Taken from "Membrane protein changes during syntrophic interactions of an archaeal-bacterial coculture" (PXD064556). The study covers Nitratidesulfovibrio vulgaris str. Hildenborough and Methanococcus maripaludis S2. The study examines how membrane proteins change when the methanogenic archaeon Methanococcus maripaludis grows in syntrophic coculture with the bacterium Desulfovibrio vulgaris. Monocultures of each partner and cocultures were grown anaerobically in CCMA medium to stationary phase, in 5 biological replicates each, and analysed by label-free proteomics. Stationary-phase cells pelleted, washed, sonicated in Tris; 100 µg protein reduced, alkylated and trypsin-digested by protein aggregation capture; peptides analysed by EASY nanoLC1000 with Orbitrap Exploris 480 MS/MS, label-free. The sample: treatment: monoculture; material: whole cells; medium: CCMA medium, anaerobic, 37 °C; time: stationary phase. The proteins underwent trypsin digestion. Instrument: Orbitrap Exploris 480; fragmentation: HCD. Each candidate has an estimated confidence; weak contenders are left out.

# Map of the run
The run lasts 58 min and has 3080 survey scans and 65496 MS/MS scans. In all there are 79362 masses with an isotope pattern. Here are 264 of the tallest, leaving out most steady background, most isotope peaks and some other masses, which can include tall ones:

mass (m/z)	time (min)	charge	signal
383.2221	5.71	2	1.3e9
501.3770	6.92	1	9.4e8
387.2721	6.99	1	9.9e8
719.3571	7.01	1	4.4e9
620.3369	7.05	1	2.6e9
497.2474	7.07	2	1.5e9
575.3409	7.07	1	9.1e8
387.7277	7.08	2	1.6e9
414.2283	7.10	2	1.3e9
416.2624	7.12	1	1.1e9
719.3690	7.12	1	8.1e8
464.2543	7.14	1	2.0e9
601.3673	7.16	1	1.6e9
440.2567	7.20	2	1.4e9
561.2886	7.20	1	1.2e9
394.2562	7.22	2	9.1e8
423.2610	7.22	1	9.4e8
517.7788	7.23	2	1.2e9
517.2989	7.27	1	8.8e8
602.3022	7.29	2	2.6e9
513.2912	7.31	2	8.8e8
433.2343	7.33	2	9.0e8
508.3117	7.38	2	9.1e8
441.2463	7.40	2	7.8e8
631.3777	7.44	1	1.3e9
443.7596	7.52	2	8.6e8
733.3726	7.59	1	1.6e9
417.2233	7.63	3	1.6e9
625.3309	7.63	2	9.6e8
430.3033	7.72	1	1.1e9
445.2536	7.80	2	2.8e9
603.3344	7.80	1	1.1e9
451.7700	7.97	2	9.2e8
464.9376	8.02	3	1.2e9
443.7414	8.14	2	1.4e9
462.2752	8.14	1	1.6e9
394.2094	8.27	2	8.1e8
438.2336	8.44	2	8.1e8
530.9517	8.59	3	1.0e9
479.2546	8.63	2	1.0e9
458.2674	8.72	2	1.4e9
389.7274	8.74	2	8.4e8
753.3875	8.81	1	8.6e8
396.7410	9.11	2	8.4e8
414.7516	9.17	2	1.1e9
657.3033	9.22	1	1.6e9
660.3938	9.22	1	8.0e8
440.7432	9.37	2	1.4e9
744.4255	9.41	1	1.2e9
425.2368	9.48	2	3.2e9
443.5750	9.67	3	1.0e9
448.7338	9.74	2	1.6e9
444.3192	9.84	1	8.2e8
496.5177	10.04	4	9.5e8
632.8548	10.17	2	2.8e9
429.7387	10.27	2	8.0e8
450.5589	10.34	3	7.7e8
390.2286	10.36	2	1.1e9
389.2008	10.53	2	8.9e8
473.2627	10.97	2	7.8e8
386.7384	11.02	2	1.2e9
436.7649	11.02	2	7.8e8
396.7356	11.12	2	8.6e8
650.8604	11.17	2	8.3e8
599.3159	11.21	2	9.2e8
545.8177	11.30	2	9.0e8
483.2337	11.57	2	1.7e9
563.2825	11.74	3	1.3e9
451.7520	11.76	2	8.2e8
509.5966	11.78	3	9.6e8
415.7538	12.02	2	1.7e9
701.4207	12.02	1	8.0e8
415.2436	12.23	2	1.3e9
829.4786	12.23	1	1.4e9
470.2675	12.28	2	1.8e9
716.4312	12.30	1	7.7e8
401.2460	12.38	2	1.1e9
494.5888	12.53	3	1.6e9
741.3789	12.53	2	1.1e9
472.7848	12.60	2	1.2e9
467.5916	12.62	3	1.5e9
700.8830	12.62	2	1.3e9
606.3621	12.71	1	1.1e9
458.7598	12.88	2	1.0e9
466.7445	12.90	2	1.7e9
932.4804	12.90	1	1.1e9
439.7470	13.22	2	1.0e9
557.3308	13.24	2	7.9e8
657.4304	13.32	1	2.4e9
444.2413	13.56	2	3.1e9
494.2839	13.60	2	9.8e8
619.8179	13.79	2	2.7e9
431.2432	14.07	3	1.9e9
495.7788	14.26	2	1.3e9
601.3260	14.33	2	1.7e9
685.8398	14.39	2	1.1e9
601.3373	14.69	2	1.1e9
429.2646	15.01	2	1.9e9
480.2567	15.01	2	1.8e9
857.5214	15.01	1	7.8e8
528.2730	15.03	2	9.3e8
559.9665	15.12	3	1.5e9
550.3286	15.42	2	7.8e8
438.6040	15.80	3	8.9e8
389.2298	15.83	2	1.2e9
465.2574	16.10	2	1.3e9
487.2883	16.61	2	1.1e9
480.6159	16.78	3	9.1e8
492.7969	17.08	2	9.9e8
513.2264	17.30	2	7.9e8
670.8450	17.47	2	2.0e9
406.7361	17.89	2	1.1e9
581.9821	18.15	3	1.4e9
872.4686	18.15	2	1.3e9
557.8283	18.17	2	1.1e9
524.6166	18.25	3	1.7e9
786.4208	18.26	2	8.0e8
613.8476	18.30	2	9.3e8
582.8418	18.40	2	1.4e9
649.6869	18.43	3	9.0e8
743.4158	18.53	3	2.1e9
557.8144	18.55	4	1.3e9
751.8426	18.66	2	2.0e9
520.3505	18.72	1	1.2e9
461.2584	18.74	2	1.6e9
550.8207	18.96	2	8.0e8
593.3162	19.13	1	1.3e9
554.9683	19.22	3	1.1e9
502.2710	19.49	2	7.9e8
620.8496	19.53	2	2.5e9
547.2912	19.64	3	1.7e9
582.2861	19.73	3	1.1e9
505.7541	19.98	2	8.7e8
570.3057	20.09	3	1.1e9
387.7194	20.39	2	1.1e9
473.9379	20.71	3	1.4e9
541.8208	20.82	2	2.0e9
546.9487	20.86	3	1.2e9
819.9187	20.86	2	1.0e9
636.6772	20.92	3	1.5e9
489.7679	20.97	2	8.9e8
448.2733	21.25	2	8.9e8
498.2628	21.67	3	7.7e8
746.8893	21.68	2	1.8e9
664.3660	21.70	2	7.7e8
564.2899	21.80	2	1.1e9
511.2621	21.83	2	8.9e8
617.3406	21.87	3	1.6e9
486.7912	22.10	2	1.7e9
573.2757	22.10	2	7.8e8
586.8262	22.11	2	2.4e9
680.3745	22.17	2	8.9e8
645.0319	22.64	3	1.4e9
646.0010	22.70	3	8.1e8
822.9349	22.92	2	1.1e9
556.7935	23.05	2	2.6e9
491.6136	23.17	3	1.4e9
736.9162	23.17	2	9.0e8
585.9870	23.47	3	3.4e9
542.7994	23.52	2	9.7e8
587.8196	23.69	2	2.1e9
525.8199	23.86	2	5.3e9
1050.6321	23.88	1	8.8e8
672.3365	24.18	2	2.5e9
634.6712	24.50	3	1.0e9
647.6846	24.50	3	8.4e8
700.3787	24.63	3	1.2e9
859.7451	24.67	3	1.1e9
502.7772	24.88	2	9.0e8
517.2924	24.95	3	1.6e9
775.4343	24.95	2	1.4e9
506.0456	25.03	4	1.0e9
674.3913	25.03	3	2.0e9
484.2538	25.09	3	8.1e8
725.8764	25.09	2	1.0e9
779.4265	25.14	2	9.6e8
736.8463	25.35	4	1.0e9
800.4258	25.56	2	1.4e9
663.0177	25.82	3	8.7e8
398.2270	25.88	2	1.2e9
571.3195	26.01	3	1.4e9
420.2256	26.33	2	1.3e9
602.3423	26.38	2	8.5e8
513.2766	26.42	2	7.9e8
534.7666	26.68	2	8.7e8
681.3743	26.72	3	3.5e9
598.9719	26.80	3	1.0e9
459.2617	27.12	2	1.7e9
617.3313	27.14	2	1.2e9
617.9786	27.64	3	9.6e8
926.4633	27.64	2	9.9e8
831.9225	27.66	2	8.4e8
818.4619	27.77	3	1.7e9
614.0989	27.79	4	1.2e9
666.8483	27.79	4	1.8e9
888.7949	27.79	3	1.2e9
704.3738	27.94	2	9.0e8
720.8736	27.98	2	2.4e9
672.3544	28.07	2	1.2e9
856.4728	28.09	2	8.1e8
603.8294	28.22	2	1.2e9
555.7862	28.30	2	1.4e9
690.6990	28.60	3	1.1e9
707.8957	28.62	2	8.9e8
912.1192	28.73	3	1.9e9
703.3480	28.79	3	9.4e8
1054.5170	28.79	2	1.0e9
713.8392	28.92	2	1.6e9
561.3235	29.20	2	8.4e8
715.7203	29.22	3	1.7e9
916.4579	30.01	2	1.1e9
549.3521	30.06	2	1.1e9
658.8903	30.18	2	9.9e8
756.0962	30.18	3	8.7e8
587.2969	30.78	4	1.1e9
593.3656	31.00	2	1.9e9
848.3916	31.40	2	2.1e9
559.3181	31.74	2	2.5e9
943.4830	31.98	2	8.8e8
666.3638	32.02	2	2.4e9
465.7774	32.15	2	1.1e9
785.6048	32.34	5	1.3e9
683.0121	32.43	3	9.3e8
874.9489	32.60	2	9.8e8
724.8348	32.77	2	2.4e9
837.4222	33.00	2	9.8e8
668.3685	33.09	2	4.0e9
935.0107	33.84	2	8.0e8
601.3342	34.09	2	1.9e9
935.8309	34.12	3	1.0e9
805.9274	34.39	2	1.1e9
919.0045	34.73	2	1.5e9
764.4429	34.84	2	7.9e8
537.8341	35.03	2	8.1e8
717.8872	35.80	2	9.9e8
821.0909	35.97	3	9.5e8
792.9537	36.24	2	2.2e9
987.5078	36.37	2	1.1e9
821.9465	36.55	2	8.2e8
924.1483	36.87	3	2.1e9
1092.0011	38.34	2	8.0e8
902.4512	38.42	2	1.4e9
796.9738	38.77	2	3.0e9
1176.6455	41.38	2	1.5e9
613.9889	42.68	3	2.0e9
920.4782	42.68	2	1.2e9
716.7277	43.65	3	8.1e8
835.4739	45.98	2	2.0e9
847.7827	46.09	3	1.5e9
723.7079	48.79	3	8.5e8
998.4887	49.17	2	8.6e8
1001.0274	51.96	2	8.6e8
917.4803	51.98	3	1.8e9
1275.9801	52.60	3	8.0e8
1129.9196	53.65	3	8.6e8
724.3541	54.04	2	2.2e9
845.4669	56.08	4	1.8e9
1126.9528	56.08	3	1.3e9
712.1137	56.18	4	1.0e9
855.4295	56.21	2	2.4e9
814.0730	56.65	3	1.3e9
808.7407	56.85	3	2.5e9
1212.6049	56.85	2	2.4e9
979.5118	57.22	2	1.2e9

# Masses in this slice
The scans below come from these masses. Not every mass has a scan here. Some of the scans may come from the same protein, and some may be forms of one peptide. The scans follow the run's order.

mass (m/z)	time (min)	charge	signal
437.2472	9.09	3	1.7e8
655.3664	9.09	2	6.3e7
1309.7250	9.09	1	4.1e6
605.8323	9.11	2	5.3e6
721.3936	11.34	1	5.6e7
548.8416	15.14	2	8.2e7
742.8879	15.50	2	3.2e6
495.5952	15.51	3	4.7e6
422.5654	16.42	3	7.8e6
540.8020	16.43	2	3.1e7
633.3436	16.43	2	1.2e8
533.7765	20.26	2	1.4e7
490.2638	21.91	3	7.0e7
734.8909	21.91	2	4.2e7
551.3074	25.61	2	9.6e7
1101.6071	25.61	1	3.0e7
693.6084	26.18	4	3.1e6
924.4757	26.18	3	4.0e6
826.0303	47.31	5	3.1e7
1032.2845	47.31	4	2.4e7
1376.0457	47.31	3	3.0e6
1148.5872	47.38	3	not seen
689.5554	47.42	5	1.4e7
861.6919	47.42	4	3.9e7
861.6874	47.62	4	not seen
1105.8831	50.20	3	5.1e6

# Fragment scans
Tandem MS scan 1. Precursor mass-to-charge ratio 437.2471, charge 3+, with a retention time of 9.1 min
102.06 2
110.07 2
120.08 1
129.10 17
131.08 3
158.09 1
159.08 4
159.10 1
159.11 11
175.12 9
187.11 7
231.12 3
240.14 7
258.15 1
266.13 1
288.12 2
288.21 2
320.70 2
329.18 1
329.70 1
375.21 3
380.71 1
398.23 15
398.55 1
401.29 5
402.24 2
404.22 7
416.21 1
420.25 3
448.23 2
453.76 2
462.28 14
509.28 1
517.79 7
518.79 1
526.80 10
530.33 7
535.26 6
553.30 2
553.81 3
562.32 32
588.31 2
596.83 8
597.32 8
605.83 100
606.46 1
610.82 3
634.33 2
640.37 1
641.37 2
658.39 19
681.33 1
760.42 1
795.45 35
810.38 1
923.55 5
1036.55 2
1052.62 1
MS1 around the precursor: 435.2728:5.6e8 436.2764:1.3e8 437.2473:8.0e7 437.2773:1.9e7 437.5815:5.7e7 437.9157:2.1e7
Plausible peptides:
1. VSAEKHQELLR (99%)
Fragment matches: [(102.06, "imm(E)"), (110.07, "imm(H)"), (131.08, "SA-CO internal"), (158.09, "y1-NH3"), (159.08, "SA internal"), (159.11, "a2"), (175.12, "y1"), (187.11, "b2"), (240.14, "b3-H2O"), (258.15, "b3"), (266.13, "HQ internal"), (288.12, "SAE internal"), (288.21, "y2"), (320.70, "y5-H2O^2+"), (329.18, "AEK internal"), (329.70, "y5^2+"), (375.21, "y9^3+"), (398.23, "y6^2+"), (401.29, "y3"), (404.22, "y10^3+"), (416.21, "SAEK internal"), (453.76, "y7-NH3^2+"), (462.28, "y7^2+"), (517.79, "y8-H2O^2+"), (526.80, "y8^2+"), (530.33, "y4"), (553.81, "y9-NH3^2+"), (562.32, "y9^2+"), (596.83, "y10-H2O^2+"), (597.32, "y10-NH3^2+"), (605.83, "y10^2+"), (634.33, "b6-H2O"), (641.37, "y5-NH3"), (658.39, "y5"), (795.45, "y6"), (923.55, "y7")]

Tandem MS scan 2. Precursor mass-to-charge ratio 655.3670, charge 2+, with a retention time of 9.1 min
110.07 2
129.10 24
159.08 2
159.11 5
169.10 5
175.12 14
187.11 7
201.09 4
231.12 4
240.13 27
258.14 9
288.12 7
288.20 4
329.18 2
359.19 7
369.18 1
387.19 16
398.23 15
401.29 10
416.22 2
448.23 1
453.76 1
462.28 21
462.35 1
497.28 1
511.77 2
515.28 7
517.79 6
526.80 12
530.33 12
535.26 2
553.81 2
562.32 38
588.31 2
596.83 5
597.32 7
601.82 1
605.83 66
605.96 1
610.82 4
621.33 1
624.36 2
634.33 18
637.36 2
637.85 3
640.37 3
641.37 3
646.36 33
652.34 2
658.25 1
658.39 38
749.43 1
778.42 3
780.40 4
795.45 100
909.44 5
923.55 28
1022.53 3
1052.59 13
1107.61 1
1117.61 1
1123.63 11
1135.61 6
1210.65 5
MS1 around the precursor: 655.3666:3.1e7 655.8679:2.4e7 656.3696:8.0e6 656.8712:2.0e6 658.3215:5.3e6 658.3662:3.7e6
Same neutral mass as scan 1, at another charge and at about the same time. The peaks in common include scan 1's y5, y6, y6^2+, y7, y7^2+, y8^2+, y9^2+ and y10^2+.
Plausible peptides:
1. VSAEKHQELLR (99%)
Fragment matches: [(110.07, "imm(H)"), (159.08, "SA internal"), (159.11, "a2"), (169.10, "b2-H2O"), (175.12, "y1"), (187.11, "b2"), (201.09, "AE internal"), (240.13, "b3-H2O"), (258.14, "b3"), (288.12, "SAE internal"), (288.20, "y2"), (329.18, "AEK internal"), (359.19, "a4"), (369.18, "b4-H2O"), (387.19, "b4"), (398.23, "y6^2+"), (401.29, "y3"), (416.22, "SAEK internal"), (453.76, "y7-NH3^2+"), (462.28, "y7^2+"), (497.28, "b5-H2O"), (511.77, "b9^2+"), (515.28, "b5"), (517.79, "y8-H2O^2+"), (526.80, "y8^2+"), (530.33, "y4"), (553.81, "y9-NH3^2+"), (562.32, "y9^2+"), (596.83, "y10-H2O^2+"), (597.32, "y10-NH3^2+"), (605.83, "y10^2+"), (634.33, "b6-H2O"), (641.37, "y5-NH3"), (646.36, "prec-H2O^2+"), (652.34, "b6"), (658.39, "y5"), (778.42, "y6-NH3"), (780.40, "b7"), (795.45, "y6"), (909.44, "b8"), (923.55, "y7"), (1022.53, "b9"), (1052.59, "y8"), (1107.61, "a10"), (1117.61, "b10-H2O"), (1123.63, "y9"), (1135.61, "b10"), (1210.65, "y10")]

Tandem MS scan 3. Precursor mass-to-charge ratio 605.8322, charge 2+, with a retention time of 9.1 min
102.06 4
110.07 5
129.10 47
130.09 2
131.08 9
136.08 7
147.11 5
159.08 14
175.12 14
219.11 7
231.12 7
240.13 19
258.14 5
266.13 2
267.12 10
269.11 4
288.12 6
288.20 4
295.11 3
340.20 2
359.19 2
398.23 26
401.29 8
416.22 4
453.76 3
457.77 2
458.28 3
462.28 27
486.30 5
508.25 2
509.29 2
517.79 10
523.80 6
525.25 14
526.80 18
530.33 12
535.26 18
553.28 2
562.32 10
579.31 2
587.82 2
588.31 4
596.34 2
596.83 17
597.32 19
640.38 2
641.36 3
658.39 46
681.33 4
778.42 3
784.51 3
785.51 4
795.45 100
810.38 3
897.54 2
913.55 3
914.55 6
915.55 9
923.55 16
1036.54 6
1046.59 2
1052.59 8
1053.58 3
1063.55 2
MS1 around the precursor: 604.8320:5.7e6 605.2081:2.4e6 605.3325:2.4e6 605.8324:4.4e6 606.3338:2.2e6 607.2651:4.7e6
Relative to scan 2, this peptide measures about 99.07 Da lighter. The two peak together, so the shorter may have broken off the longer in the ion source. Recurring here: scan 2's y5, y6, y6^2+, y7, y7^2+, y8, y8^2+ and y9^2+. Moved by the same mass: scan 2's b3 to 159.08 (b2 here), b4 to 288.12 (b3 here), b5 to 416.22 (b4 here), b6 to 553.28 (b5 here), b7 to 681.33 (b6 here).
Plausible peptides:
1. SAEKHQELLR (99%)
Fragment matches: [(102.06, "imm(E)"), (110.07, "imm(H)"), (131.08, "a2"), (159.08, "b2"), (175.12, "y1"), (240.13, "EK-H2O internal"), (258.14, "EK internal"), (266.13, "HQ internal"), (288.12, "b3"), (288.20, "y2"), (398.23, "y6^2+"), (401.29, "y3"), (416.22, "b4"), (453.76, "y7-NH3^2+"), (462.28, "y7^2+"), (508.25, "HQEL internal"), (517.79, "y8-H2O^2+"), (526.80, "y8^2+"), (530.33, "y4"), (535.26, "b5-H2O"), (553.28, "b5"), (562.32, "y9^2+"), (596.83, "prec-H2O^2+"), (597.32, "prec-NH3^2+"), (640.38, "y5-H2O"), (641.36, "y5-NH3"), (658.39, "y5"), (681.33, "b6"), (778.42, "y6-NH3"), (795.45, "y6"), (810.38, "b7"), (923.55, "y7"), (1036.54, "b9"), (1052.59, "y8")]

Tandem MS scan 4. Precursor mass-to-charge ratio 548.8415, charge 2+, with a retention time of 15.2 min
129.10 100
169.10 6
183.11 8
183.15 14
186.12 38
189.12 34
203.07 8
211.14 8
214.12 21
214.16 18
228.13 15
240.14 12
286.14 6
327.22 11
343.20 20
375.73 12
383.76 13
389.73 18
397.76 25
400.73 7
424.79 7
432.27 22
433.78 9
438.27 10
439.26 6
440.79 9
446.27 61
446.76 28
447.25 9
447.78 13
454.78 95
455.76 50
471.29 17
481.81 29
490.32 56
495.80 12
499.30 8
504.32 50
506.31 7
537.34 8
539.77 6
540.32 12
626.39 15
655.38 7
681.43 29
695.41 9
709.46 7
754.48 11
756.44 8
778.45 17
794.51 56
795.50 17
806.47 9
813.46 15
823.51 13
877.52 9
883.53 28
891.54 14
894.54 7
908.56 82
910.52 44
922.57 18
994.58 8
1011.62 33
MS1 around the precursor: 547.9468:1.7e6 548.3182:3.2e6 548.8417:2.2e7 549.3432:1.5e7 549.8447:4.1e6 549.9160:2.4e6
Plausible peptides: none found

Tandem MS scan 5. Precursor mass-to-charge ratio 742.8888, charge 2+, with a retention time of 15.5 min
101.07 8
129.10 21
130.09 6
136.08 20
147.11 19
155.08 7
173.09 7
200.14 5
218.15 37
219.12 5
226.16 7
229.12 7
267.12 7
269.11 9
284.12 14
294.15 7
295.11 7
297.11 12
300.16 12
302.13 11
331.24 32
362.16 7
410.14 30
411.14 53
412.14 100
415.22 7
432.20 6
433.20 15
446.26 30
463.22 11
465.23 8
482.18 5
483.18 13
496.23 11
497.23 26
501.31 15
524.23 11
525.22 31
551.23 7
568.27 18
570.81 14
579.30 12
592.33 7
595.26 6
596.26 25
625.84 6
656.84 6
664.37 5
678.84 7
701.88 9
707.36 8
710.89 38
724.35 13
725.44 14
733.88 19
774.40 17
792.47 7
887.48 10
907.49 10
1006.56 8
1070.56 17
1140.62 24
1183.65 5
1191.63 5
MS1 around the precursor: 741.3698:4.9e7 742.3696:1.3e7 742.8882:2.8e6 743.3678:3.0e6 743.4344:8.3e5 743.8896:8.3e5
Plausible peptides:
1. ATELYDKLKEM[Oxidation]K (99%)
Fragment matches: [(129.10, "y1-H2O"), (130.09, "y1-NH3"), (136.08, "imm(Y)"), (147.11, "y1"), (155.08, "b2-H2O"), (173.09, "b2"), (284.12, "b3-H2O"), (294.15, "y2"), (302.13, "b3"), (415.22, "b4"), (592.33, "y9^2+"), (656.84, "y10^2+"), (664.37, "y5"), (710.89, "prec-CH4SO^2+"), (733.88, "prec-H2O^2+"), (792.47, "y6"), (907.49, "y7"), (1006.56, "y8-CH4SO"), (1070.56, "y8"), (1183.65, "y9"), (1191.63, "b10")]

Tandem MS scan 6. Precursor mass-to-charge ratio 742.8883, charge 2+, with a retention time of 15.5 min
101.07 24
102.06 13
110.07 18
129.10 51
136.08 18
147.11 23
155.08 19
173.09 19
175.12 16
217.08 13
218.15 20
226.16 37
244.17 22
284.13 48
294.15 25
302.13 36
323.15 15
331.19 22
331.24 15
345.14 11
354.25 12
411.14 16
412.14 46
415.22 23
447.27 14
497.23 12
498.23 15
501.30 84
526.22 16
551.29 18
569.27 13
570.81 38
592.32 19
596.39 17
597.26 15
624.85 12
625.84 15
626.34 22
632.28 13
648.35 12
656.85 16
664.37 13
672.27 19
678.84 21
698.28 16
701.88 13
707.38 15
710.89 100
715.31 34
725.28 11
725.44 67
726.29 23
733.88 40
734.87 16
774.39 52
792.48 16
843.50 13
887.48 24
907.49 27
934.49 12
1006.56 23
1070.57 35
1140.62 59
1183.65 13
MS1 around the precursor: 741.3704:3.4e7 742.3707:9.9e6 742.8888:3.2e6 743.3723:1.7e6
Same precursor as scan 5 and at about the same time. The peaks in common include that scan's y2, y5, y6, y7, y8, y9, y9^2+ and y10^2+.
Plausible peptides:
1. ATELYDKLKEM[Oxidation]K (99%)
Fragment matches: [(102.06, "imm(E)"), (129.10, "y1-H2O"), (136.08, "imm(Y)"), (147.11, "y1"), (155.08, "b2-H2O"), (173.09, "b2"), (284.13, "b3-H2O"), (294.15, "y2"), (302.13, "b3"), (415.22, "b4"), (551.29, "y4"), (592.32, "y9^2+"), (624.85, "y10-CH4SO^2+"), (656.85, "y10^2+"), (664.37, "y5"), (710.89, "prec-CH4SO^2+"), (733.88, "prec-H2O^2+"), (792.48, "y6"), (843.50, "y7-CH4SO"), (907.49, "y7"), (934.49, "b8"), (1006.56, "y8-CH4SO"), (1070.57, "y8"), (1183.65, "y9")]
Apparently also in the isolation window: SQQPGVLPENMKR (2+, m/z 742.39): y1 175.12, b5 498.23, y6 774.39, y7 887.48, y10 1140.62

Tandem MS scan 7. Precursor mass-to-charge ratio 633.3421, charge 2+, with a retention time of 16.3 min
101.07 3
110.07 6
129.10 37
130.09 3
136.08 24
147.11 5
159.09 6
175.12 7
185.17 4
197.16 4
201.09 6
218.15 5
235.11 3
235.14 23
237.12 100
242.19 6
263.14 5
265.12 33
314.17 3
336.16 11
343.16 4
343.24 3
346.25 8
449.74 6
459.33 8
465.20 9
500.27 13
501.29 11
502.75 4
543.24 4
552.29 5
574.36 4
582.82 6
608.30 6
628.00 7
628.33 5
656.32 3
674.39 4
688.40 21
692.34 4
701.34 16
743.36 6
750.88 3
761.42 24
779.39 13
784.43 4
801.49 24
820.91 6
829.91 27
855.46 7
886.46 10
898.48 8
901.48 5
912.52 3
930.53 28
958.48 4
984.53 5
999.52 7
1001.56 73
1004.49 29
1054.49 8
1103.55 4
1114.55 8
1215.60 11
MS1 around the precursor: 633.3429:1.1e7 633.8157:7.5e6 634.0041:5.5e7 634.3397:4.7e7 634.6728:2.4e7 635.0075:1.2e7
Plausible peptides:
1. TYAEINDLKAK (99%)
Fragment matches: [(129.10, "y1-H2O"), (130.09, "y1-NH3"), (136.08, "imm(Y)"), (147.11, "y1"), (201.09, "AE internal"), (218.15, "y2"), (235.11, "YA internal"), (237.12, "a2"), (265.12, "b2"), (314.17, "AEI internal"), (336.16, "b3"), (343.16, "IND internal"), (346.25, "y3"), (459.33, "y4"), (465.20, "b4"), (501.29, "y9^2+"), (582.82, "y10^2+"), (688.40, "y6"), (801.49, "y7"), (912.52, "y8-H2O"), (930.53, "y8"), (984.53, "y9-NH3"), (1001.56, "y9")]
Apparently also in the isolation window: KLTGVWTDTHSEELKR (3+, m/z 634.00): y1 175.12, b2 242.19, b3 343.24, y5 674.39, y6 761.42, y7 898.48, b8 901.48, y8 999.52, y9 1114.55, y10 1215.60

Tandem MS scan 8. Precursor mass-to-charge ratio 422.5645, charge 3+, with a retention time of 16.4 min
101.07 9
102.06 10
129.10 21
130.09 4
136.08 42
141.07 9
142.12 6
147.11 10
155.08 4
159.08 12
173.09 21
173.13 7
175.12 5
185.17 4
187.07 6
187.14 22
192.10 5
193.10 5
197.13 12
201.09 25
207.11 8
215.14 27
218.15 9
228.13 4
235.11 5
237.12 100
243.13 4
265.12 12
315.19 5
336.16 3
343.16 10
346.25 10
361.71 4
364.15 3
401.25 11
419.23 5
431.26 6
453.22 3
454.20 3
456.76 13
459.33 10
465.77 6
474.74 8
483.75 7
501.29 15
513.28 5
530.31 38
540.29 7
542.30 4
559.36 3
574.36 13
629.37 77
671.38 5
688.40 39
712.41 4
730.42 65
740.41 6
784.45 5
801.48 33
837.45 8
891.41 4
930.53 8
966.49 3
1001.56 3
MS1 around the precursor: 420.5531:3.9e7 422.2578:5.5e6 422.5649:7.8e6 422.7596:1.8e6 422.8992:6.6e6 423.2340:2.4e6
Same neutral mass as scan 7, at another charge and at about the same time. Shared peaks include that scan's y2, y3, y4, y6, y7, y8, y9 and y9^2+.
Plausible peptides:
1. TYAEINDLKAK (99%)
Fragment matches: [(102.06, "imm(E)"), (129.10, "y1-H2O"), (130.09, "y1-NH3"), (136.08, "imm(Y)"), (147.11, "y1"), (173.09, "AE-CO internal"), (201.09, "AE internal"), (207.11, "YA-CO internal"), (215.14, "EI-CO internal"), (218.15, "y2"), (228.13, "IN internal"), (235.11, "YA internal"), (237.12, "a2"), (243.13, "EI internal"), (265.12, "b2"), (336.16, "b3"), (343.16, "IND internal"), (346.25, "y3"), (364.15, "YAE internal"), (401.25, "y7^2+"), (456.76, "y8-H2O^2+"), (459.33, "y4"), (465.77, "y8^2+"), (501.29, "y9^2+"), (574.36, "y5"), (671.38, "y6-NH3"), (688.40, "y6"), (784.45, "y7-NH3"), (801.48, "y7"), (930.53, "y8"), (1001.56, "y9")]
Apparently also in the isolation window: GELEDYKLNGK (3+, m/z 422.55): b2 187.07, y4 431.26, y5 559.36, y7 837.45, y8 966.49

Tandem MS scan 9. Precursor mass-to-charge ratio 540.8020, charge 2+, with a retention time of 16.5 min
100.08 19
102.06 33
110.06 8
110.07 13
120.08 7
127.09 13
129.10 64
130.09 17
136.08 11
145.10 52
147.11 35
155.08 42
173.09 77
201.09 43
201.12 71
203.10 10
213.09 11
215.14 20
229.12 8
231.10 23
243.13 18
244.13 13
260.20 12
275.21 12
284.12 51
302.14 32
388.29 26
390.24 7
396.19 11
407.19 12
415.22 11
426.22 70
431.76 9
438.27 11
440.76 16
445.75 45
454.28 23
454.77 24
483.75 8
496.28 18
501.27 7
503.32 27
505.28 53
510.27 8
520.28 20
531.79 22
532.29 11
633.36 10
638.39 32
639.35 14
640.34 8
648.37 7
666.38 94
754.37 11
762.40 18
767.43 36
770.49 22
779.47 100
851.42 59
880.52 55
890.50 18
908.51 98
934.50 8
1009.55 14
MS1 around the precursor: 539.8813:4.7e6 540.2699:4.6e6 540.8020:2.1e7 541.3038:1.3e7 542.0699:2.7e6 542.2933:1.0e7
Against scan 6, this peptide measures about 404.17 Da lighter. Recurring here: scan 6's b2, b3, b4 and y1. Moved by the same mass: that scan's y5 to 260.20 (y2 here), y6 to 388.29 (y3 here), y7 to 503.32 (y4 here), y8 to 666.38 (y5 here), y9 to 779.47 (y6 here).
Plausible peptides:
1. ATELYDKLK (99%)
Fragment matches: [(102.06, "imm(E)"), (129.10, "y1-H2O"), (130.09, "y1-NH3"), (136.08, "imm(Y)"), (145.10, "a2"), (147.11, "y1"), (155.08, "b2-H2O"), (173.09, "b2"), (203.10, "TE-CO internal"), (213.09, "TE-H2O internal"), (215.14, "EL-CO internal"), (231.10, "TE internal"), (243.13, "EL internal"), (244.13, "DK internal"), (260.20, "y2"), (284.12, "b3-H2O"), (302.14, "b3"), (388.29, "y3"), (390.24, "y6^2+"), (407.19, "YDK internal"), (415.22, "b4"), (445.75, "y7-H2O^2+"), (496.28, "y8-H2O^2+"), (503.32, "y4"), (505.28, "y8^2+"), (520.28, "LYDK internal"), (531.79, "prec-H2O^2+"), (532.29, "prec-NH3^2+"), (648.37, "y5-H2O"), (666.38, "y5"), (779.47, "y6"), (890.50, "y7-H2O"), (908.51, "y7")]

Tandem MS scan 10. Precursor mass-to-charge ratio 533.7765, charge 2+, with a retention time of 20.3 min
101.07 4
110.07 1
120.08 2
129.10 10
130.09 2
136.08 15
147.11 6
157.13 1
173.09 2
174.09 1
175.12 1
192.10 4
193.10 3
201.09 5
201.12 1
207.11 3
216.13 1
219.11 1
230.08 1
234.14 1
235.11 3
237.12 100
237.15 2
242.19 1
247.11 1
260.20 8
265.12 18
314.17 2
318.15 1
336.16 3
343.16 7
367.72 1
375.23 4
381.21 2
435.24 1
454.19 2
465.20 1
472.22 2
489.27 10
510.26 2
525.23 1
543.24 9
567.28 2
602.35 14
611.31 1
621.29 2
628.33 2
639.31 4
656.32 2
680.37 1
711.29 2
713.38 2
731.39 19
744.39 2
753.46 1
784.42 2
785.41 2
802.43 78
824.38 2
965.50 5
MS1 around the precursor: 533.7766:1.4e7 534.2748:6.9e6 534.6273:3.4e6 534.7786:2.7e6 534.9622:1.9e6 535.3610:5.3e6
Compared with scan 7, this peptide measures about 199.13 Da lighter. Shared peaks include that scan's b2, b3, b4 and y1. Moved by the same mass: scan 7's y4 to 260.20 (y2 here), y6 to 489.27 (y4 here), y7 to 602.35 (y5 here), y8 to 731.39 (y6 here), y9 to 802.43 (y7 here).
Plausible peptides:
1. TYAEINDLK (99%)
Fragment matches: [(129.10, "y1-H2O"), (130.09, "y1-NH3"), (136.08, "imm(Y)"), (147.11, "y1"), (173.09, "AE-CO internal"), (201.09, "AE internal"), (207.11, "YA-CO internal"), (230.08, "ND internal"), (235.11, "YA internal"), (237.12, "a2"), (242.19, "y2-H2O"), (247.11, "b2-H2O"), (260.20, "y2"), (265.12, "b2"), (314.17, "AEI internal"), (318.15, "b3-H2O"), (336.16, "b3"), (343.16, "IND internal"), (375.23, "y3"), (465.20, "b4"), (489.27, "y4"), (602.35, "y5"), (713.38, "y6-H2O"), (731.39, "y6"), (784.42, "y7-H2O"), (785.41, "y7-NH3"), (802.43, "y7"), (965.50, "y8")]

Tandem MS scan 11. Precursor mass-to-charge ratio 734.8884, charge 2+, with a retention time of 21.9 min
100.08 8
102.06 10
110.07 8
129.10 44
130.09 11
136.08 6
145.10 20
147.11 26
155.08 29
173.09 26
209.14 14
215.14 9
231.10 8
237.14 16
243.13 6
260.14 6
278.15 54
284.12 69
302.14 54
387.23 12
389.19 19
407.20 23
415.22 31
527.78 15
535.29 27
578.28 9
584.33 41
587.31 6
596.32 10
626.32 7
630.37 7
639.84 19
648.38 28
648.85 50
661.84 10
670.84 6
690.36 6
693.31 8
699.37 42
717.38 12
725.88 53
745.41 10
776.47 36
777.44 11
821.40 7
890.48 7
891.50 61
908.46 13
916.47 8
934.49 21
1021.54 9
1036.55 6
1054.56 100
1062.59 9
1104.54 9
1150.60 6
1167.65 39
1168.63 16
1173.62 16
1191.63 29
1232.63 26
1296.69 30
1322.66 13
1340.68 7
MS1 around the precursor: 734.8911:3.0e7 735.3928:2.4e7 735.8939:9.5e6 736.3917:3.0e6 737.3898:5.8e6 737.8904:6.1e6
Against scan 6, this peptide measures about 16.00 Da lighter. The peaks in common include that scan's b2, b3, b4, b8 and y1. Shifted by that mass: scan 6's y2 to 278.15, y4 to 535.29, y5 to 648.38, y6 to 776.47, y7 to 891.50.
Plausible peptides:
1. ATELYDKLKEMK (99%)
Fragment matches: [(102.06, "imm(E)"), (129.10, "y1-H2O"), (130.09, "y1-NH3"), (136.08, "imm(Y)"), (145.10, "a2"), (147.11, "y1"), (155.08, "b2-H2O"), (173.09, "b2"), (215.14, "EL-CO internal"), (231.10, "TE internal"), (243.13, "EL internal"), (260.14, "y2-H2O"), (278.15, "y2"), (284.12, "b3-H2O"), (302.14, "b3"), (387.23, "a4"), (389.19, "y3-H2O"), (407.20, "y3"), (415.22, "b4"), (527.78, "y8^2+"), (535.29, "y4"), (578.28, "b5"), (584.33, "y9^2+"), (587.31, "b10-H2O^2+"), (596.32, "b10^2+"), (630.37, "y5-H2O"), (639.84, "y10-H2O^2+"), (648.38, "y5"), (648.85, "y10^2+"), (661.84, "b11^2+"), (690.36, "y11-H2O^2+"), (693.31, "b6"), (699.37, "y11^2+"), (725.88, "prec-H2O^2+"), (776.47, "y6"), (821.40, "b7"), (891.50, "y7"), (916.47, "b8-H2O"), (934.49, "b8"), (1036.55, "y8-H2O"), (1054.56, "y8"), (1062.59, "b9"), (1167.65, "y9"), (1173.62, "b10-H2O"), (1191.63, "b10"), (1296.69, "y10"), (1322.66, "b11")]

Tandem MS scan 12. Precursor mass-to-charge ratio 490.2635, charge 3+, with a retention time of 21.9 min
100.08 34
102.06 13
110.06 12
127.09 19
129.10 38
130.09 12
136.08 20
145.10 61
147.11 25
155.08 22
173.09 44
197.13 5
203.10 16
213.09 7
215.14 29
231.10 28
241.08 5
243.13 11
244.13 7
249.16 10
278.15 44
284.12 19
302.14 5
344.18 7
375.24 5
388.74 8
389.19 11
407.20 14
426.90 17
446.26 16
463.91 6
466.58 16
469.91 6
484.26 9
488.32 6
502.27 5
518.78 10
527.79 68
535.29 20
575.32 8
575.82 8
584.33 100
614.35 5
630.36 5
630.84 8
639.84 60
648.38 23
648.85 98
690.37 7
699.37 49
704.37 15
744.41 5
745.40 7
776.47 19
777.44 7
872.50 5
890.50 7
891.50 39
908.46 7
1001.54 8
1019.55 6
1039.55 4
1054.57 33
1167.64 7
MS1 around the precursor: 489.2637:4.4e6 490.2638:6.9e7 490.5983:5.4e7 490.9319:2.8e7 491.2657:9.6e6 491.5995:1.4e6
Same neutral mass as scan 11, at another charge and at about the same time. The peaks in common include scan 11's y6, y7, y8, y8^2+, y9, y9^2+, y10^2+ and y11^2+.
Plausible peptides:
1. ATELYDKLKEMK (99%)
Fragment matches: [(102.06, "imm(E)"), (129.10, "y1-H2O"), (130.09, "y1-NH3"), (136.08, "imm(Y)"), (145.10, "a2"), (147.11, "y1"), (155.08, "b2-H2O"), (173.09, "b2"), (203.10, "TE-CO internal"), (213.09, "TE-H2O internal"), (215.14, "EL-CO internal"), (231.10, "TE internal"), (243.13, "EL internal"), (244.13, "DK internal"), (278.15, "y2"), (284.12, "b3-H2O"), (302.14, "b3"), (344.18, "TEL internal"), (388.74, "y6^2+"), (389.19, "y3-H2O"), (407.20, "y3"), (446.26, "y7^2+"), (466.58, "y11^3+"), (484.26, "prec-H2O^3+"), (502.27, "LKEM internal"), (518.78, "y8-H2O^2+"), (527.79, "y8^2+"), (535.29, "y4"), (575.32, "y9-H2O^2+"), (575.82, "y9-NH3^2+"), (584.33, "y9^2+"), (630.36, "y5-H2O"), (639.84, "y10-H2O^2+"), (648.38, "y5"), (648.85, "y10^2+"), (690.37, "y11-H2O^2+"), (699.37, "y11^2+"), (776.47, "y6"), (891.50, "y7"), (1054.57, "y8"), (1167.64, "y9")]

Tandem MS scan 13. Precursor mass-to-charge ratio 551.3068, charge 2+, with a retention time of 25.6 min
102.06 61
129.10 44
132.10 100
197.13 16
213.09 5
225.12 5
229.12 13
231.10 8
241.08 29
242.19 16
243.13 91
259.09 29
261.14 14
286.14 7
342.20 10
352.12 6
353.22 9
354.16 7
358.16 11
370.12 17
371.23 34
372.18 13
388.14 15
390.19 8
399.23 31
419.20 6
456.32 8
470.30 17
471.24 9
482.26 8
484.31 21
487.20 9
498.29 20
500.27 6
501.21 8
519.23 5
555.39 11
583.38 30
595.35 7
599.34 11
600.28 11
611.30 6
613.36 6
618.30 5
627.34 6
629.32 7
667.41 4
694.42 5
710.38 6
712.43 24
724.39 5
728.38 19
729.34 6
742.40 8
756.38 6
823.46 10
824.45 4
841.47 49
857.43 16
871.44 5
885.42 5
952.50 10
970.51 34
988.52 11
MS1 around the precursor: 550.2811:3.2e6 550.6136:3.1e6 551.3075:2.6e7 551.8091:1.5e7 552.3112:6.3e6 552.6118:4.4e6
Plausible peptides:
1. IKEIVEEEL (99%)
Fragment matches: [(102.06, "imm(E)"), (132.10, "y1"), (229.12, "VE internal"), (231.10, "EE-CO internal"), (241.08, "EE-H2O internal"), (242.19, "b2"), (243.13, "y2-H2O"), (259.09, "EE internal"), (261.14, "y2"), (342.20, "EIV internal"), (353.22, "b3-H2O"), (358.16, "VEE internal"), (370.12, "EEE-H2O internal"), (371.23, "b3"), (372.18, "y3-H2O"), (388.14, "EEE internal"), (390.19, "y3"), (456.32, "a4"), (470.30, "KEIV internal"), (484.31, "b4"), (487.20, "VEEE internal"), (519.23, "y4"), (555.39, "a5"), (583.38, "b5"), (600.28, "y5-H2O"), (618.30, "y5"), (694.42, "b6-H2O"), (712.43, "b6"), (823.46, "b7-H2O"), (824.45, "b7-NH3"), (841.47, "b7"), (952.50, "b8-H2O"), (970.51, "b8"), (988.52, "y8")]

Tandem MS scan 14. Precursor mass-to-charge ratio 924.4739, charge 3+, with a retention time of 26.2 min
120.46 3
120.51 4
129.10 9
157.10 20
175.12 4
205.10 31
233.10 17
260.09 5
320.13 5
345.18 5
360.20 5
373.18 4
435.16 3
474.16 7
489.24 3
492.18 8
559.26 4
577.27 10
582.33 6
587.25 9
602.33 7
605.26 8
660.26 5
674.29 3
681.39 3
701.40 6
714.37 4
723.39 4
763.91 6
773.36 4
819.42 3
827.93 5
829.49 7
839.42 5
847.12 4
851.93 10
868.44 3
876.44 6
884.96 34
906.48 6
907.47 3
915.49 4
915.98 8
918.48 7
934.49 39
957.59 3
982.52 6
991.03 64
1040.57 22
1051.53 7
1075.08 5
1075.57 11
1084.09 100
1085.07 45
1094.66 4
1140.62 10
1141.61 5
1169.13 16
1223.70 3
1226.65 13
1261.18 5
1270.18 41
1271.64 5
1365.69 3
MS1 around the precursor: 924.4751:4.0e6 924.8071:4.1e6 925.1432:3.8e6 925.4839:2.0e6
Plausible peptides:
1. TMSDGISVLVNQSSEEHKKVLENAR (99%)
Fragment matches: [(175.12, "y1"), (205.10, "a2"), (233.10, "b2"), (260.09, "SDG internal"), (320.13, "b3"), (360.20, "y3"), (373.18, "SDGI internal"), (435.16, "b4"), (489.24, "y4"), (492.18, "b5"), (577.27, "a6"), (587.25, "b6-H2O"), (602.33, "y5"), (605.26, "b6"), (674.29, "b7-H2O"), (701.40, "y6"), (763.91, "y13^2+"), (773.36, "b8-H2O"), (819.42, "y14-NH3^2+"), (827.93, "y14^2+"), (829.49, "y7"), (847.12, "y23^3+"), (876.44, "y15-NH3^2+"), (884.96, "y15^2+"), (918.48, "prec-H2O^3+"), (934.49, "y16^2+"), (957.59, "y8"), (982.52, "y17-NH3^2+"), (991.03, "y17^2+"), (1040.57, "y18^2+"), (1075.08, "y19-H2O^2+"), (1075.57, "y19-NH3^2+"), (1084.09, "y19^2+"), (1094.66, "y9"), (1140.62, "y20^2+"), (1169.13, "y21^2+"), (1223.70, "y10"), (1226.65, "y22^2+"), (1261.18, "y23-H2O^2+"), (1270.18, "y23^2+")]

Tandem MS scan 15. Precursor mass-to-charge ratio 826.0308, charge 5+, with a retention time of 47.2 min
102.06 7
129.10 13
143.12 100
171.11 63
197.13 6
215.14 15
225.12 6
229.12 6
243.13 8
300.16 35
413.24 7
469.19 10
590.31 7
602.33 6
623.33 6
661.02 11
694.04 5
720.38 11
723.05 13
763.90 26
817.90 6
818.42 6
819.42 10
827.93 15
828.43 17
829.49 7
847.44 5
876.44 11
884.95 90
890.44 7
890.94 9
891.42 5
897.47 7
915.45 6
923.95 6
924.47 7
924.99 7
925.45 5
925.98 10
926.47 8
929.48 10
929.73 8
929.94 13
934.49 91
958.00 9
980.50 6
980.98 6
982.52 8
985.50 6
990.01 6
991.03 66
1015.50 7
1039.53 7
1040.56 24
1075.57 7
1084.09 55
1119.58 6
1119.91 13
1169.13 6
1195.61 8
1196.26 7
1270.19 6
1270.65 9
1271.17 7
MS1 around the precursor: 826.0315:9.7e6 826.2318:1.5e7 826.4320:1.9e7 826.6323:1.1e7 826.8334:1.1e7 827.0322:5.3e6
Compared with scan 14, this peptide measures about 1354.72 Da heavier. The peaks in common include that scan's y13^2+, y14^2+, y15^2+, y16^2+, y17^2+, y18^2+, y19^2+ and y21^2+.
Plausible peptides:
1. AVELEDLNETIKTMSDGISVLVNQSSEEHKKVLENAR (99%)
Fragment matches: [(102.06, "imm(E)"), (143.12, "a2"), (171.11, "b2"), (197.13, "TI-H2O internal"), (215.14, "TI internal"), (225.12, "EL-H2O internal"), (229.12, "VE internal"), (243.13, "EL internal"), (300.16, "b3"), (413.24, "b4"), (590.31, "y15^3+"), (602.33, "y5"), (623.33, "y16^3+"), (661.02, "y17^3+"), (694.04, "y18^3+"), (720.38, "y12^2+"), (723.05, "y19^3+"), (763.90, "y13^2+"), (819.42, "y14-NH3^2+"), (827.93, "y14^2+"), (828.43, "y14^2+ isotope"), (829.49, "y7"), (876.44, "y15-NH3^2+"), (884.95, "y15^2+"), (923.95, "b17^2+"), (924.47, "y25^3+"), (925.98, "y16-NH3^2+"), (934.49, "y16^2+"), (980.50, "b18^2+"), (982.52, "y17-NH3^2+"), (991.03, "y17^2+"), (1040.56, "y18^2+"), (1075.57, "y19-NH3^2+"), (1084.09, "y19^2+"), (1119.58, "y30^3+"), (1119.91, "y30^3+ isotope"), (1169.13, "y21^2+"), (1195.61, "y32^3+")]

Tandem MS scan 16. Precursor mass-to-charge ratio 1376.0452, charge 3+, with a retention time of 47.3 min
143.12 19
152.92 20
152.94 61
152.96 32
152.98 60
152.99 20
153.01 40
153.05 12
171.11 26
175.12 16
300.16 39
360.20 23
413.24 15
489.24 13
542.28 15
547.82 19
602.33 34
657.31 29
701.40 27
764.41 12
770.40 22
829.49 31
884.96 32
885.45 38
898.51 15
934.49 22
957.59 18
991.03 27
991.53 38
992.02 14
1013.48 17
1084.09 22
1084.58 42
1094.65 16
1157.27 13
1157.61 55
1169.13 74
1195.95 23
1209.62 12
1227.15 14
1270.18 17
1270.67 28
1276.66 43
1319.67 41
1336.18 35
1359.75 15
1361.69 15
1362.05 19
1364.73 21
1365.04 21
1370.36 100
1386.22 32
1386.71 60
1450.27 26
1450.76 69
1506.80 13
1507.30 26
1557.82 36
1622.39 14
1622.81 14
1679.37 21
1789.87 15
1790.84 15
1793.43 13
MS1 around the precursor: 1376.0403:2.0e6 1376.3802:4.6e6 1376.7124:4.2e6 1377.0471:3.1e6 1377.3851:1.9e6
The same neutral mass as scan 15, at another charge and at about the same time. Recurring here: that scan's b4, y5, y7, y15^2+, y16^2+, y17^2+, y19^2+ and y21^2+.
Plausible peptides:
1. AVELEDLNETIKTMSDGISVLVNQSSEEHKKVLENAR (99%)
Fragment matches: [(143.12, "a2"), (171.11, "b2"), (175.12, "y1"), (300.16, "b3"), (360.20, "y3"), (413.24, "b4"), (489.24, "y4"), (542.28, "b5"), (547.82, "y9^2+"), (602.33, "y5"), (657.31, "b6"), (701.40, "y6"), (770.40, "b7"), (829.49, "y7"), (884.96, "y15^2+"), (885.45, "y15^2+ isotope"), (934.49, "y16^2+"), (957.59, "y8"), (991.03, "y17^2+"), (991.53, "y17^2+ isotope"), (1013.48, "b9"), (1084.09, "y19^2+"), (1094.65, "y9"), (1169.13, "y21^2+"), (1209.62, "b11-H2O"), (1270.18, "y23^2+"), (1370.36, "prec-NH3^3+"), (1386.22, "y25^2+"), (1386.71, "y25^2+ isotope"), (1450.27, "y26^2+"), (1450.76, "y26^2+ isotope"), (1506.80, "y27^2+"), (1507.30, "y27^2+ isotope"), (1789.87, "b16")]

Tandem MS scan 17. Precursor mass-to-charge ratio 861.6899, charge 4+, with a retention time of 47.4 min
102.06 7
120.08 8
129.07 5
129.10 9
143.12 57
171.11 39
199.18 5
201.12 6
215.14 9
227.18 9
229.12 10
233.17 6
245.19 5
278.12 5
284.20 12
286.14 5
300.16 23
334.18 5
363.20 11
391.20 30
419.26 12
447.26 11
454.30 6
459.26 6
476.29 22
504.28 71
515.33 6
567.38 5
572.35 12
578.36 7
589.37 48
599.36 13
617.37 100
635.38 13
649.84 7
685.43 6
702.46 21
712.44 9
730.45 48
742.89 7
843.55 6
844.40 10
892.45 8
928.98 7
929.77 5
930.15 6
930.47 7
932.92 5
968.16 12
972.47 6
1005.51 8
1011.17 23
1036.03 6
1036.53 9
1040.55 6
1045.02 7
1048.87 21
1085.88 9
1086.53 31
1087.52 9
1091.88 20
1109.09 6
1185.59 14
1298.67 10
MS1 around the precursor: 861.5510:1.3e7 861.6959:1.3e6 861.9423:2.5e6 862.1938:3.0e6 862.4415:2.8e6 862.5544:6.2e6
Compared with scan 16, the neutral mass is about 682.38 Da lighter. The peaks in common include scan 16's b2 and b3. Shifted by that mass, divided by the ion's charge: scan 16's y17^2+ to 649.84 (y11^2+ here), y19^2+ to 742.89 (y13^2+ here), y23^2+ to 928.98 (y17^2+ here), y25^2+ to 1045.02 (y19^2+ here).
Plausible peptides:
1. AVELEDLNETIKTMSDGISVLVNQSSEEHKK (90%)
Fragment matches: [(102.06, "imm(E)"), (129.10, "y1-H2O"), (143.12, "a2"), (171.11, "b2"), (286.14, "DGI internal"), (300.16, "b3"), (649.84, "y11^2+"), (742.89, "y13^2+"), (928.98, "y17^2+"), (968.16, "y26^3+"), (972.47, "y8"), (1011.17, "y27^3+"), (1045.02, "y19^2+"), (1048.87, "y28^3+"), (1086.53, "y9"), (1091.88, "y29^3+"), (1185.59, "y10"), (1298.67, "y11")]

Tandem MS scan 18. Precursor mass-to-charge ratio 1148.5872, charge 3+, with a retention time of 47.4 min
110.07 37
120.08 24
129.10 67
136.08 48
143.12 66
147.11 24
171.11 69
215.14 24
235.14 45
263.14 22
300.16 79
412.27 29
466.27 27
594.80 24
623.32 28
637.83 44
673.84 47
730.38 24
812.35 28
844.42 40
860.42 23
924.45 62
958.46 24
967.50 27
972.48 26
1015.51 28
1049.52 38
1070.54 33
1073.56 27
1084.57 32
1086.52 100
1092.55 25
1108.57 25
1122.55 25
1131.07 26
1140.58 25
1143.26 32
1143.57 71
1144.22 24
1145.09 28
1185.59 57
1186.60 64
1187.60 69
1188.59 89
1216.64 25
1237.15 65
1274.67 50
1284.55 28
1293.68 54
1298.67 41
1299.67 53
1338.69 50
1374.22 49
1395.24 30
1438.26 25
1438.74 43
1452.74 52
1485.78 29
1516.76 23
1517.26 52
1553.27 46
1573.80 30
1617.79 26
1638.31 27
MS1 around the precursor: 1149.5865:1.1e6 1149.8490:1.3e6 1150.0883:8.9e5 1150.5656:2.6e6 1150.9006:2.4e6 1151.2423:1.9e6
Same neutral mass as scan 17, in a different charge state and at about the same time. Recurring here: scan 17's b2, b3, y8, y9, y10 and y11.
Plausible peptides:
1. AVELEDLNETIKTMSDGISVLVNQSSEEHKK (90%)
Fragment matches: [(110.07, "imm(H)"), (129.10, "y1-H2O"), (143.12, "a2"), (147.11, "y1"), (171.11, "b2"), (300.16, "b3"), (412.27, "y3"), (844.42, "y7"), (972.48, "y8"), (1086.52, "y9"), (1185.59, "y10"), (1186.60, "y10 isotope"), (1187.60, "y10 2nd isotope"), (1298.67, "y11"), (1299.67, "y11 isotope"), (1338.69, "b12-NH3"), (1438.74, "b13-H2O"), (1516.76, "b28^2+"), (1517.26, "b28^2+ isotope")]

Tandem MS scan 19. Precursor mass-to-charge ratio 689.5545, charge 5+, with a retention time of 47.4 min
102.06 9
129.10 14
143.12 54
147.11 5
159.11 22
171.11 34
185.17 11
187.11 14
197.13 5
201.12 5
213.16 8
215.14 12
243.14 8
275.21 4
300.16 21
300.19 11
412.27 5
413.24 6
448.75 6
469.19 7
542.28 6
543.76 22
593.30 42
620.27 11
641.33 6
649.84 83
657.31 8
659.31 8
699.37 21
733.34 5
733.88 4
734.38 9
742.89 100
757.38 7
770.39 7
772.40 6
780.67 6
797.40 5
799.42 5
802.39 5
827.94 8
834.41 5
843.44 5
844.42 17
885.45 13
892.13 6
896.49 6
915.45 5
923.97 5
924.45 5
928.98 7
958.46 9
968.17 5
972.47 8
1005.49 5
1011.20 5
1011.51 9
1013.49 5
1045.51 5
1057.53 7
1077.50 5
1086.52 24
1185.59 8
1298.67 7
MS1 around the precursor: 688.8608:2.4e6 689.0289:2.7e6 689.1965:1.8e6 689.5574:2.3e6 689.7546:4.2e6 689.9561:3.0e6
The same neutral mass as scan 18, at another charge and at about the same time. Recurring here: scan 18's b3, y1, y3, y7, y8, y9, y10 and y11.
Plausible peptides:
1. AVELEDLNETIKTMSDGISVLVNQSSEEHKK (99%)
Fragment matches: [(102.06, "imm(E)"), (129.10, "y1-H2O"), (143.12, "a2"), (147.11, "y1"), (159.11, "SV-CO internal"), (171.11, "b2"), (185.17, "VL-CO internal"), (187.11, "SV internal"), (197.13, "TI-H2O internal"), (201.12, "IS internal"), (213.16, "VL internal"), (215.14, "TI internal"), (243.14, "EL internal"), (275.21, "y2"), (300.16, "b3"), (300.19, "ISV internal"), (412.27, "y3"), (413.24, "b4"), (542.28, "b5"), (543.76, "y9^2+"), (593.30, "y10^2+"), (641.33, "y11-NH3^2+"), (649.84, "y11^2+"), (657.31, "b6"), (699.37, "y12^2+"), (733.88, "y13-H2O^2+"), (734.38, "y13-NH3^2+"), (742.89, "y13^2+"), (757.38, "y6"), (770.39, "b7"), (827.94, "y15^2+"), (844.42, "y7"), (885.45, "y16^2+"), (892.13, "y24^3+"), (928.98, "y17^2+"), (972.47, "y8"), (1013.49, "b9"), (1086.52, "y9"), (1185.59, "y10"), (1298.67, "y11")]
Apparently also in the isolation window: TKENPVQVLVDALENSGPR (3+, m/z 689.37): y6 659.31, y7 772.40, y8 843.44, b8 896.49, y9 958.46, y10 1057.53

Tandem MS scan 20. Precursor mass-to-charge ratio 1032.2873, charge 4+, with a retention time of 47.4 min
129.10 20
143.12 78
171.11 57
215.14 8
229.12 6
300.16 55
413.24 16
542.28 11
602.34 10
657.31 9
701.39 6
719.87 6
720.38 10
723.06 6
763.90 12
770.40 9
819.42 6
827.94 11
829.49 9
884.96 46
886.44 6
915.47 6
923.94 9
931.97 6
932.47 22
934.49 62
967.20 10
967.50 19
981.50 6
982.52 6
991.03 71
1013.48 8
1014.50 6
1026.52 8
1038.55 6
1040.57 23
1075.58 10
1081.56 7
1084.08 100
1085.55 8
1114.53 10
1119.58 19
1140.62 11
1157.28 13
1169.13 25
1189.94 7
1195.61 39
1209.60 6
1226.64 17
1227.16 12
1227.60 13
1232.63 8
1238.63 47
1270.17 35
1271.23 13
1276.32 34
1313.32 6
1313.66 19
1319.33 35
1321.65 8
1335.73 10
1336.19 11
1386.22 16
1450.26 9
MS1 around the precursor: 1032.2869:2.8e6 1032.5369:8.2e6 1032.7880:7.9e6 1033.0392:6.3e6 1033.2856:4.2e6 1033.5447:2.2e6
The same neutral mass as scan 15, at another charge and at about the same time. Shared peaks include scan 15's y16^2+, y17^2+, y18^2+, y19^2+, y19^3+, y21^2+, y30^3+ and y32^3+.
Plausible peptides:
1. AVELEDLNETIKTMSDGISVLVNQSSEEHKKVLENAR (99%)
Fragment matches: [(143.12, "a2"), (171.11, "b2"), (215.14, "TI internal"), (229.12, "VE internal"), (300.16, "b3"), (413.24, "b4"), (542.28, "b5"), (602.34, "y5"), (657.31, "b6"), (701.39, "y6"), (719.87, "b13-H2O^2+"), (720.38, "y12^2+"), (723.06, "y19^3+"), (763.90, "y13^2+"), (770.40, "b7"), (819.42, "y14-NH3^2+"), (827.94, "y14^2+"), (829.49, "y7"), (884.96, "y15^2+"), (886.44, "b16-H2O^2+"), (923.94, "b17^2+"), (934.49, "y16^2+"), (982.52, "y17-NH3^2+"), (991.03, "y17^2+"), (1013.48, "b9"), (1038.55, "y28^3+"), (1040.57, "y18^2+"), (1075.58, "y19-NH3^2+"), (1081.56, "y29^3+"), (1084.08, "y19^2+"), (1114.53, "b10"), (1119.58, "y30^3+"), (1140.62, "y20^2+"), (1157.28, "y31^3+"), (1169.13, "y21^2+"), (1195.61, "y32^3+"), (1209.60, "b11-H2O"), (1226.64, "y22^2+"), (1227.60, "b11"), (1238.63, "y33^3+"), (1270.17, "y23^2+"), (1276.32, "y34^3+"), (1319.33, "y35^3+"), (1335.73, "y11-NH3"), (1386.22, "y25^2+"), (1450.26, "y26^2+")]

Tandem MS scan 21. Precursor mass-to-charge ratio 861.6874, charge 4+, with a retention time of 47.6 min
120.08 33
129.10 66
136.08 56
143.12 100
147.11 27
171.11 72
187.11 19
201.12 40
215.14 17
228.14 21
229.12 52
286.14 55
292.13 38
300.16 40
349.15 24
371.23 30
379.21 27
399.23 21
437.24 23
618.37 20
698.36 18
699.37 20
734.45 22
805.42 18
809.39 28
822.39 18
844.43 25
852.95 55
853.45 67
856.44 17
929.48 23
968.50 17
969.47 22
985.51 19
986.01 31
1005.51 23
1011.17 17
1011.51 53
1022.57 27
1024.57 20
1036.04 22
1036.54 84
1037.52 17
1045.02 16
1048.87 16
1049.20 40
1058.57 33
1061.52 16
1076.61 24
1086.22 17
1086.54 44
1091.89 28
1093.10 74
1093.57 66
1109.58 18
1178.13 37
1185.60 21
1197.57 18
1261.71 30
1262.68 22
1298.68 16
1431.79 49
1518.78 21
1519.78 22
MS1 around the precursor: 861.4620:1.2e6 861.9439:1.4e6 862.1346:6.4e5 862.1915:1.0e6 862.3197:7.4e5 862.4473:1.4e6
The same precursor as scan 17 and at about the same time. Recurring here: scan 17's b3, y9, y10, y11, y19^2+, y27^3+, y28^3+ and y29^3+.
Plausible peptides:
1. AVELEDLNETIKTMSDGISVLVNQSSEEHKK (90%)
Fragment matches: [(129.10, "y1-H2O"), (143.12, "a2"), (147.11, "y1"), (171.11, "b2"), (286.14, "DGI internal"), (300.16, "b3"), (699.37, "y12^2+"), (844.43, "y7"), (985.51, "y18-H2O^2+"), (986.01, "y18-H2O^2+ isotope"), (1011.17, "y27^3+"), (1011.51, "y27^3+ isotope"), (1045.02, "y19^2+"), (1048.87, "y28^3+"), (1086.54, "y9"), (1091.89, "y29^3+"), (1185.60, "y10"), (1298.68, "y11")]

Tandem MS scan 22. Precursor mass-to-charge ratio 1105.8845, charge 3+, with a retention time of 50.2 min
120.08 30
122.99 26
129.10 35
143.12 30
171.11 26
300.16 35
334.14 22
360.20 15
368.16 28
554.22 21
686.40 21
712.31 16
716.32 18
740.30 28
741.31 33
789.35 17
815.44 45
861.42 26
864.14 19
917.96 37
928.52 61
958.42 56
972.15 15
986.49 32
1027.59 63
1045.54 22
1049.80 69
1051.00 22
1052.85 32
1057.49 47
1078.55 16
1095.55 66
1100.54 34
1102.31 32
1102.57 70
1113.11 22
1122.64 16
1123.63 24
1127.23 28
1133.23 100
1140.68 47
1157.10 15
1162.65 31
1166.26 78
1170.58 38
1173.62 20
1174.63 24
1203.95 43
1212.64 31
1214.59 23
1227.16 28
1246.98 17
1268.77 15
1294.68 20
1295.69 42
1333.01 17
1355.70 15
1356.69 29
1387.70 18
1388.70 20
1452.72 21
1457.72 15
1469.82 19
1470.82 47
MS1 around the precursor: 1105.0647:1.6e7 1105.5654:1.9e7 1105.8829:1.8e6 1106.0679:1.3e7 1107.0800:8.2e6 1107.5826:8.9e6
Against scan 21, this peptide measures about 128.09 Da lighter. The peaks in common include scan 21's b2 and b3. Moved by the same mass: scan 21's y11 to 1170.58 (y10 here).
Plausible peptides:
1. AVELEDLNETIKTMSDGISVLVNQSSEEHK (90%)
Fragment matches: [(129.10, "y1-H2O"), (143.12, "a2"), (171.11, "b2"), (300.16, "b3"), (716.32, "y6"), (958.42, "y8"), (1057.49, "y9"), (1170.58, "y10"), (1355.70, "b12"), (1356.69, "y12"), (1387.70, "b26^2+")]
Apparently also in the isolation window: GYFADWPVEDVIIEKVTVE (2+, m/z 1105.06): b3 368.16, b5 554.22, b6 740.30, y13 1469.82

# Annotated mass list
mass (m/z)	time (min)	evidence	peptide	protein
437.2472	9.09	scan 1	VSAEKHQELLR	Phosphoserine phosphatase (Q6LZT1)
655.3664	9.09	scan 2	VSAEKHQELLR	Phosphoserine phosphatase (Q6LZT1)
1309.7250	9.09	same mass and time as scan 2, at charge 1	VSAEKHQELLR	Phosphoserine phosphatase (Q6LZT1)
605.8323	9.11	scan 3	SAEKHQELLR	Phosphoserine phosphatase (Q6LZT1)
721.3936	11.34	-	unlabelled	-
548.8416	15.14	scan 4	unlabelled	-
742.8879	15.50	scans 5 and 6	ATELYDKLKEM[Oxidation]K	Phosphoserine phosphatase (Q6LZT1)
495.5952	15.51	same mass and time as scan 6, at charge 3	ATELYDKLKEM[Oxidation]K	Phosphoserine phosphatase (Q6LZT1)
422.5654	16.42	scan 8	TYAEINDLKAK	Phosphoserine phosphatase (Q6LZT1)
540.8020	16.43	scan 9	ATELYDKLK	Phosphoserine phosphatase (Q6LZT1)
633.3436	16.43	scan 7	TYAEINDLKAK	Phosphoserine phosphatase (Q6LZT1)
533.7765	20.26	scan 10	TYAEINDLK	Phosphoserine phosphatase (Q6LZT1)
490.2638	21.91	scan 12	ATELYDKLKEMK	Phosphoserine phosphatase (Q6LZT1)
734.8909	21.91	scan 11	ATELYDKLKEMK	Phosphoserine phosphatase (Q6LZT1)
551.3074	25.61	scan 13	IKEIVEEEL	Phosphoserine phosphatase (Q6LZT1)
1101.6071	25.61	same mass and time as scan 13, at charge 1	IKEIVEEEL	Phosphoserine phosphatase (Q6LZT1)
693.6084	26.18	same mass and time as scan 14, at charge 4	TMSDGISVLVNQSSEEHKKVLENAR	Phosphoserine phosphatase (Q6LZT1)
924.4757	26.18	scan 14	TMSDGISVLVNQSSEEHKKVLENAR	Phosphoserine phosphatase (Q6LZT1)
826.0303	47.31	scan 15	AVELEDLNETIKTMSDGISVLVNQSSEEHKKVLENAR	Phosphoserine phosphatase (Q6LZT1)
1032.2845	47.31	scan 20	AVELEDLNETIKTMSDGISVLVNQSSEEHKKVLENAR	Phosphoserine phosphatase (Q6LZT1)
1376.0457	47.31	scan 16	AVELEDLNETIKTMSDGISVLVNQSSEEHKKVLENAR	Phosphoserine phosphatase (Q6LZT1)
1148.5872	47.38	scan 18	AVELEDLNETIKTMSDGISVLVNQSSEEHKK	Phosphoserine phosphatase (Q6LZT1)
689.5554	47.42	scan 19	AVELEDLNETIKTMSDGISVLVNQSSEEHKK	Phosphoserine phosphatase (Q6LZT1)
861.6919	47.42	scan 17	AVELEDLNETIKTMSDGISVLVNQSSEEHKK	Phosphoserine phosphatase (Q6LZT1)
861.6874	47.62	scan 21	AVELEDLNETIKTMSDGISVLVNQSSEEHKK	Phosphoserine phosphatase (Q6LZT1)
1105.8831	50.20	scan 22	AVELEDLNETIKTMSDGISVLVNQSSEEHK	Phosphoserine phosphatase (Q6LZT1)

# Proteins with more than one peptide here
- Scans 1, 2, 3, 5, 6, 7, 8, 9, 10, 11, 12, 13, 14, 15, 16, 17, 18, 19, 20, 21 and 22: 11 peptides of Phosphoserine phosphatase (MMP0542, Q6LZT1). These scans cover residues 130-209 of its 209 residues.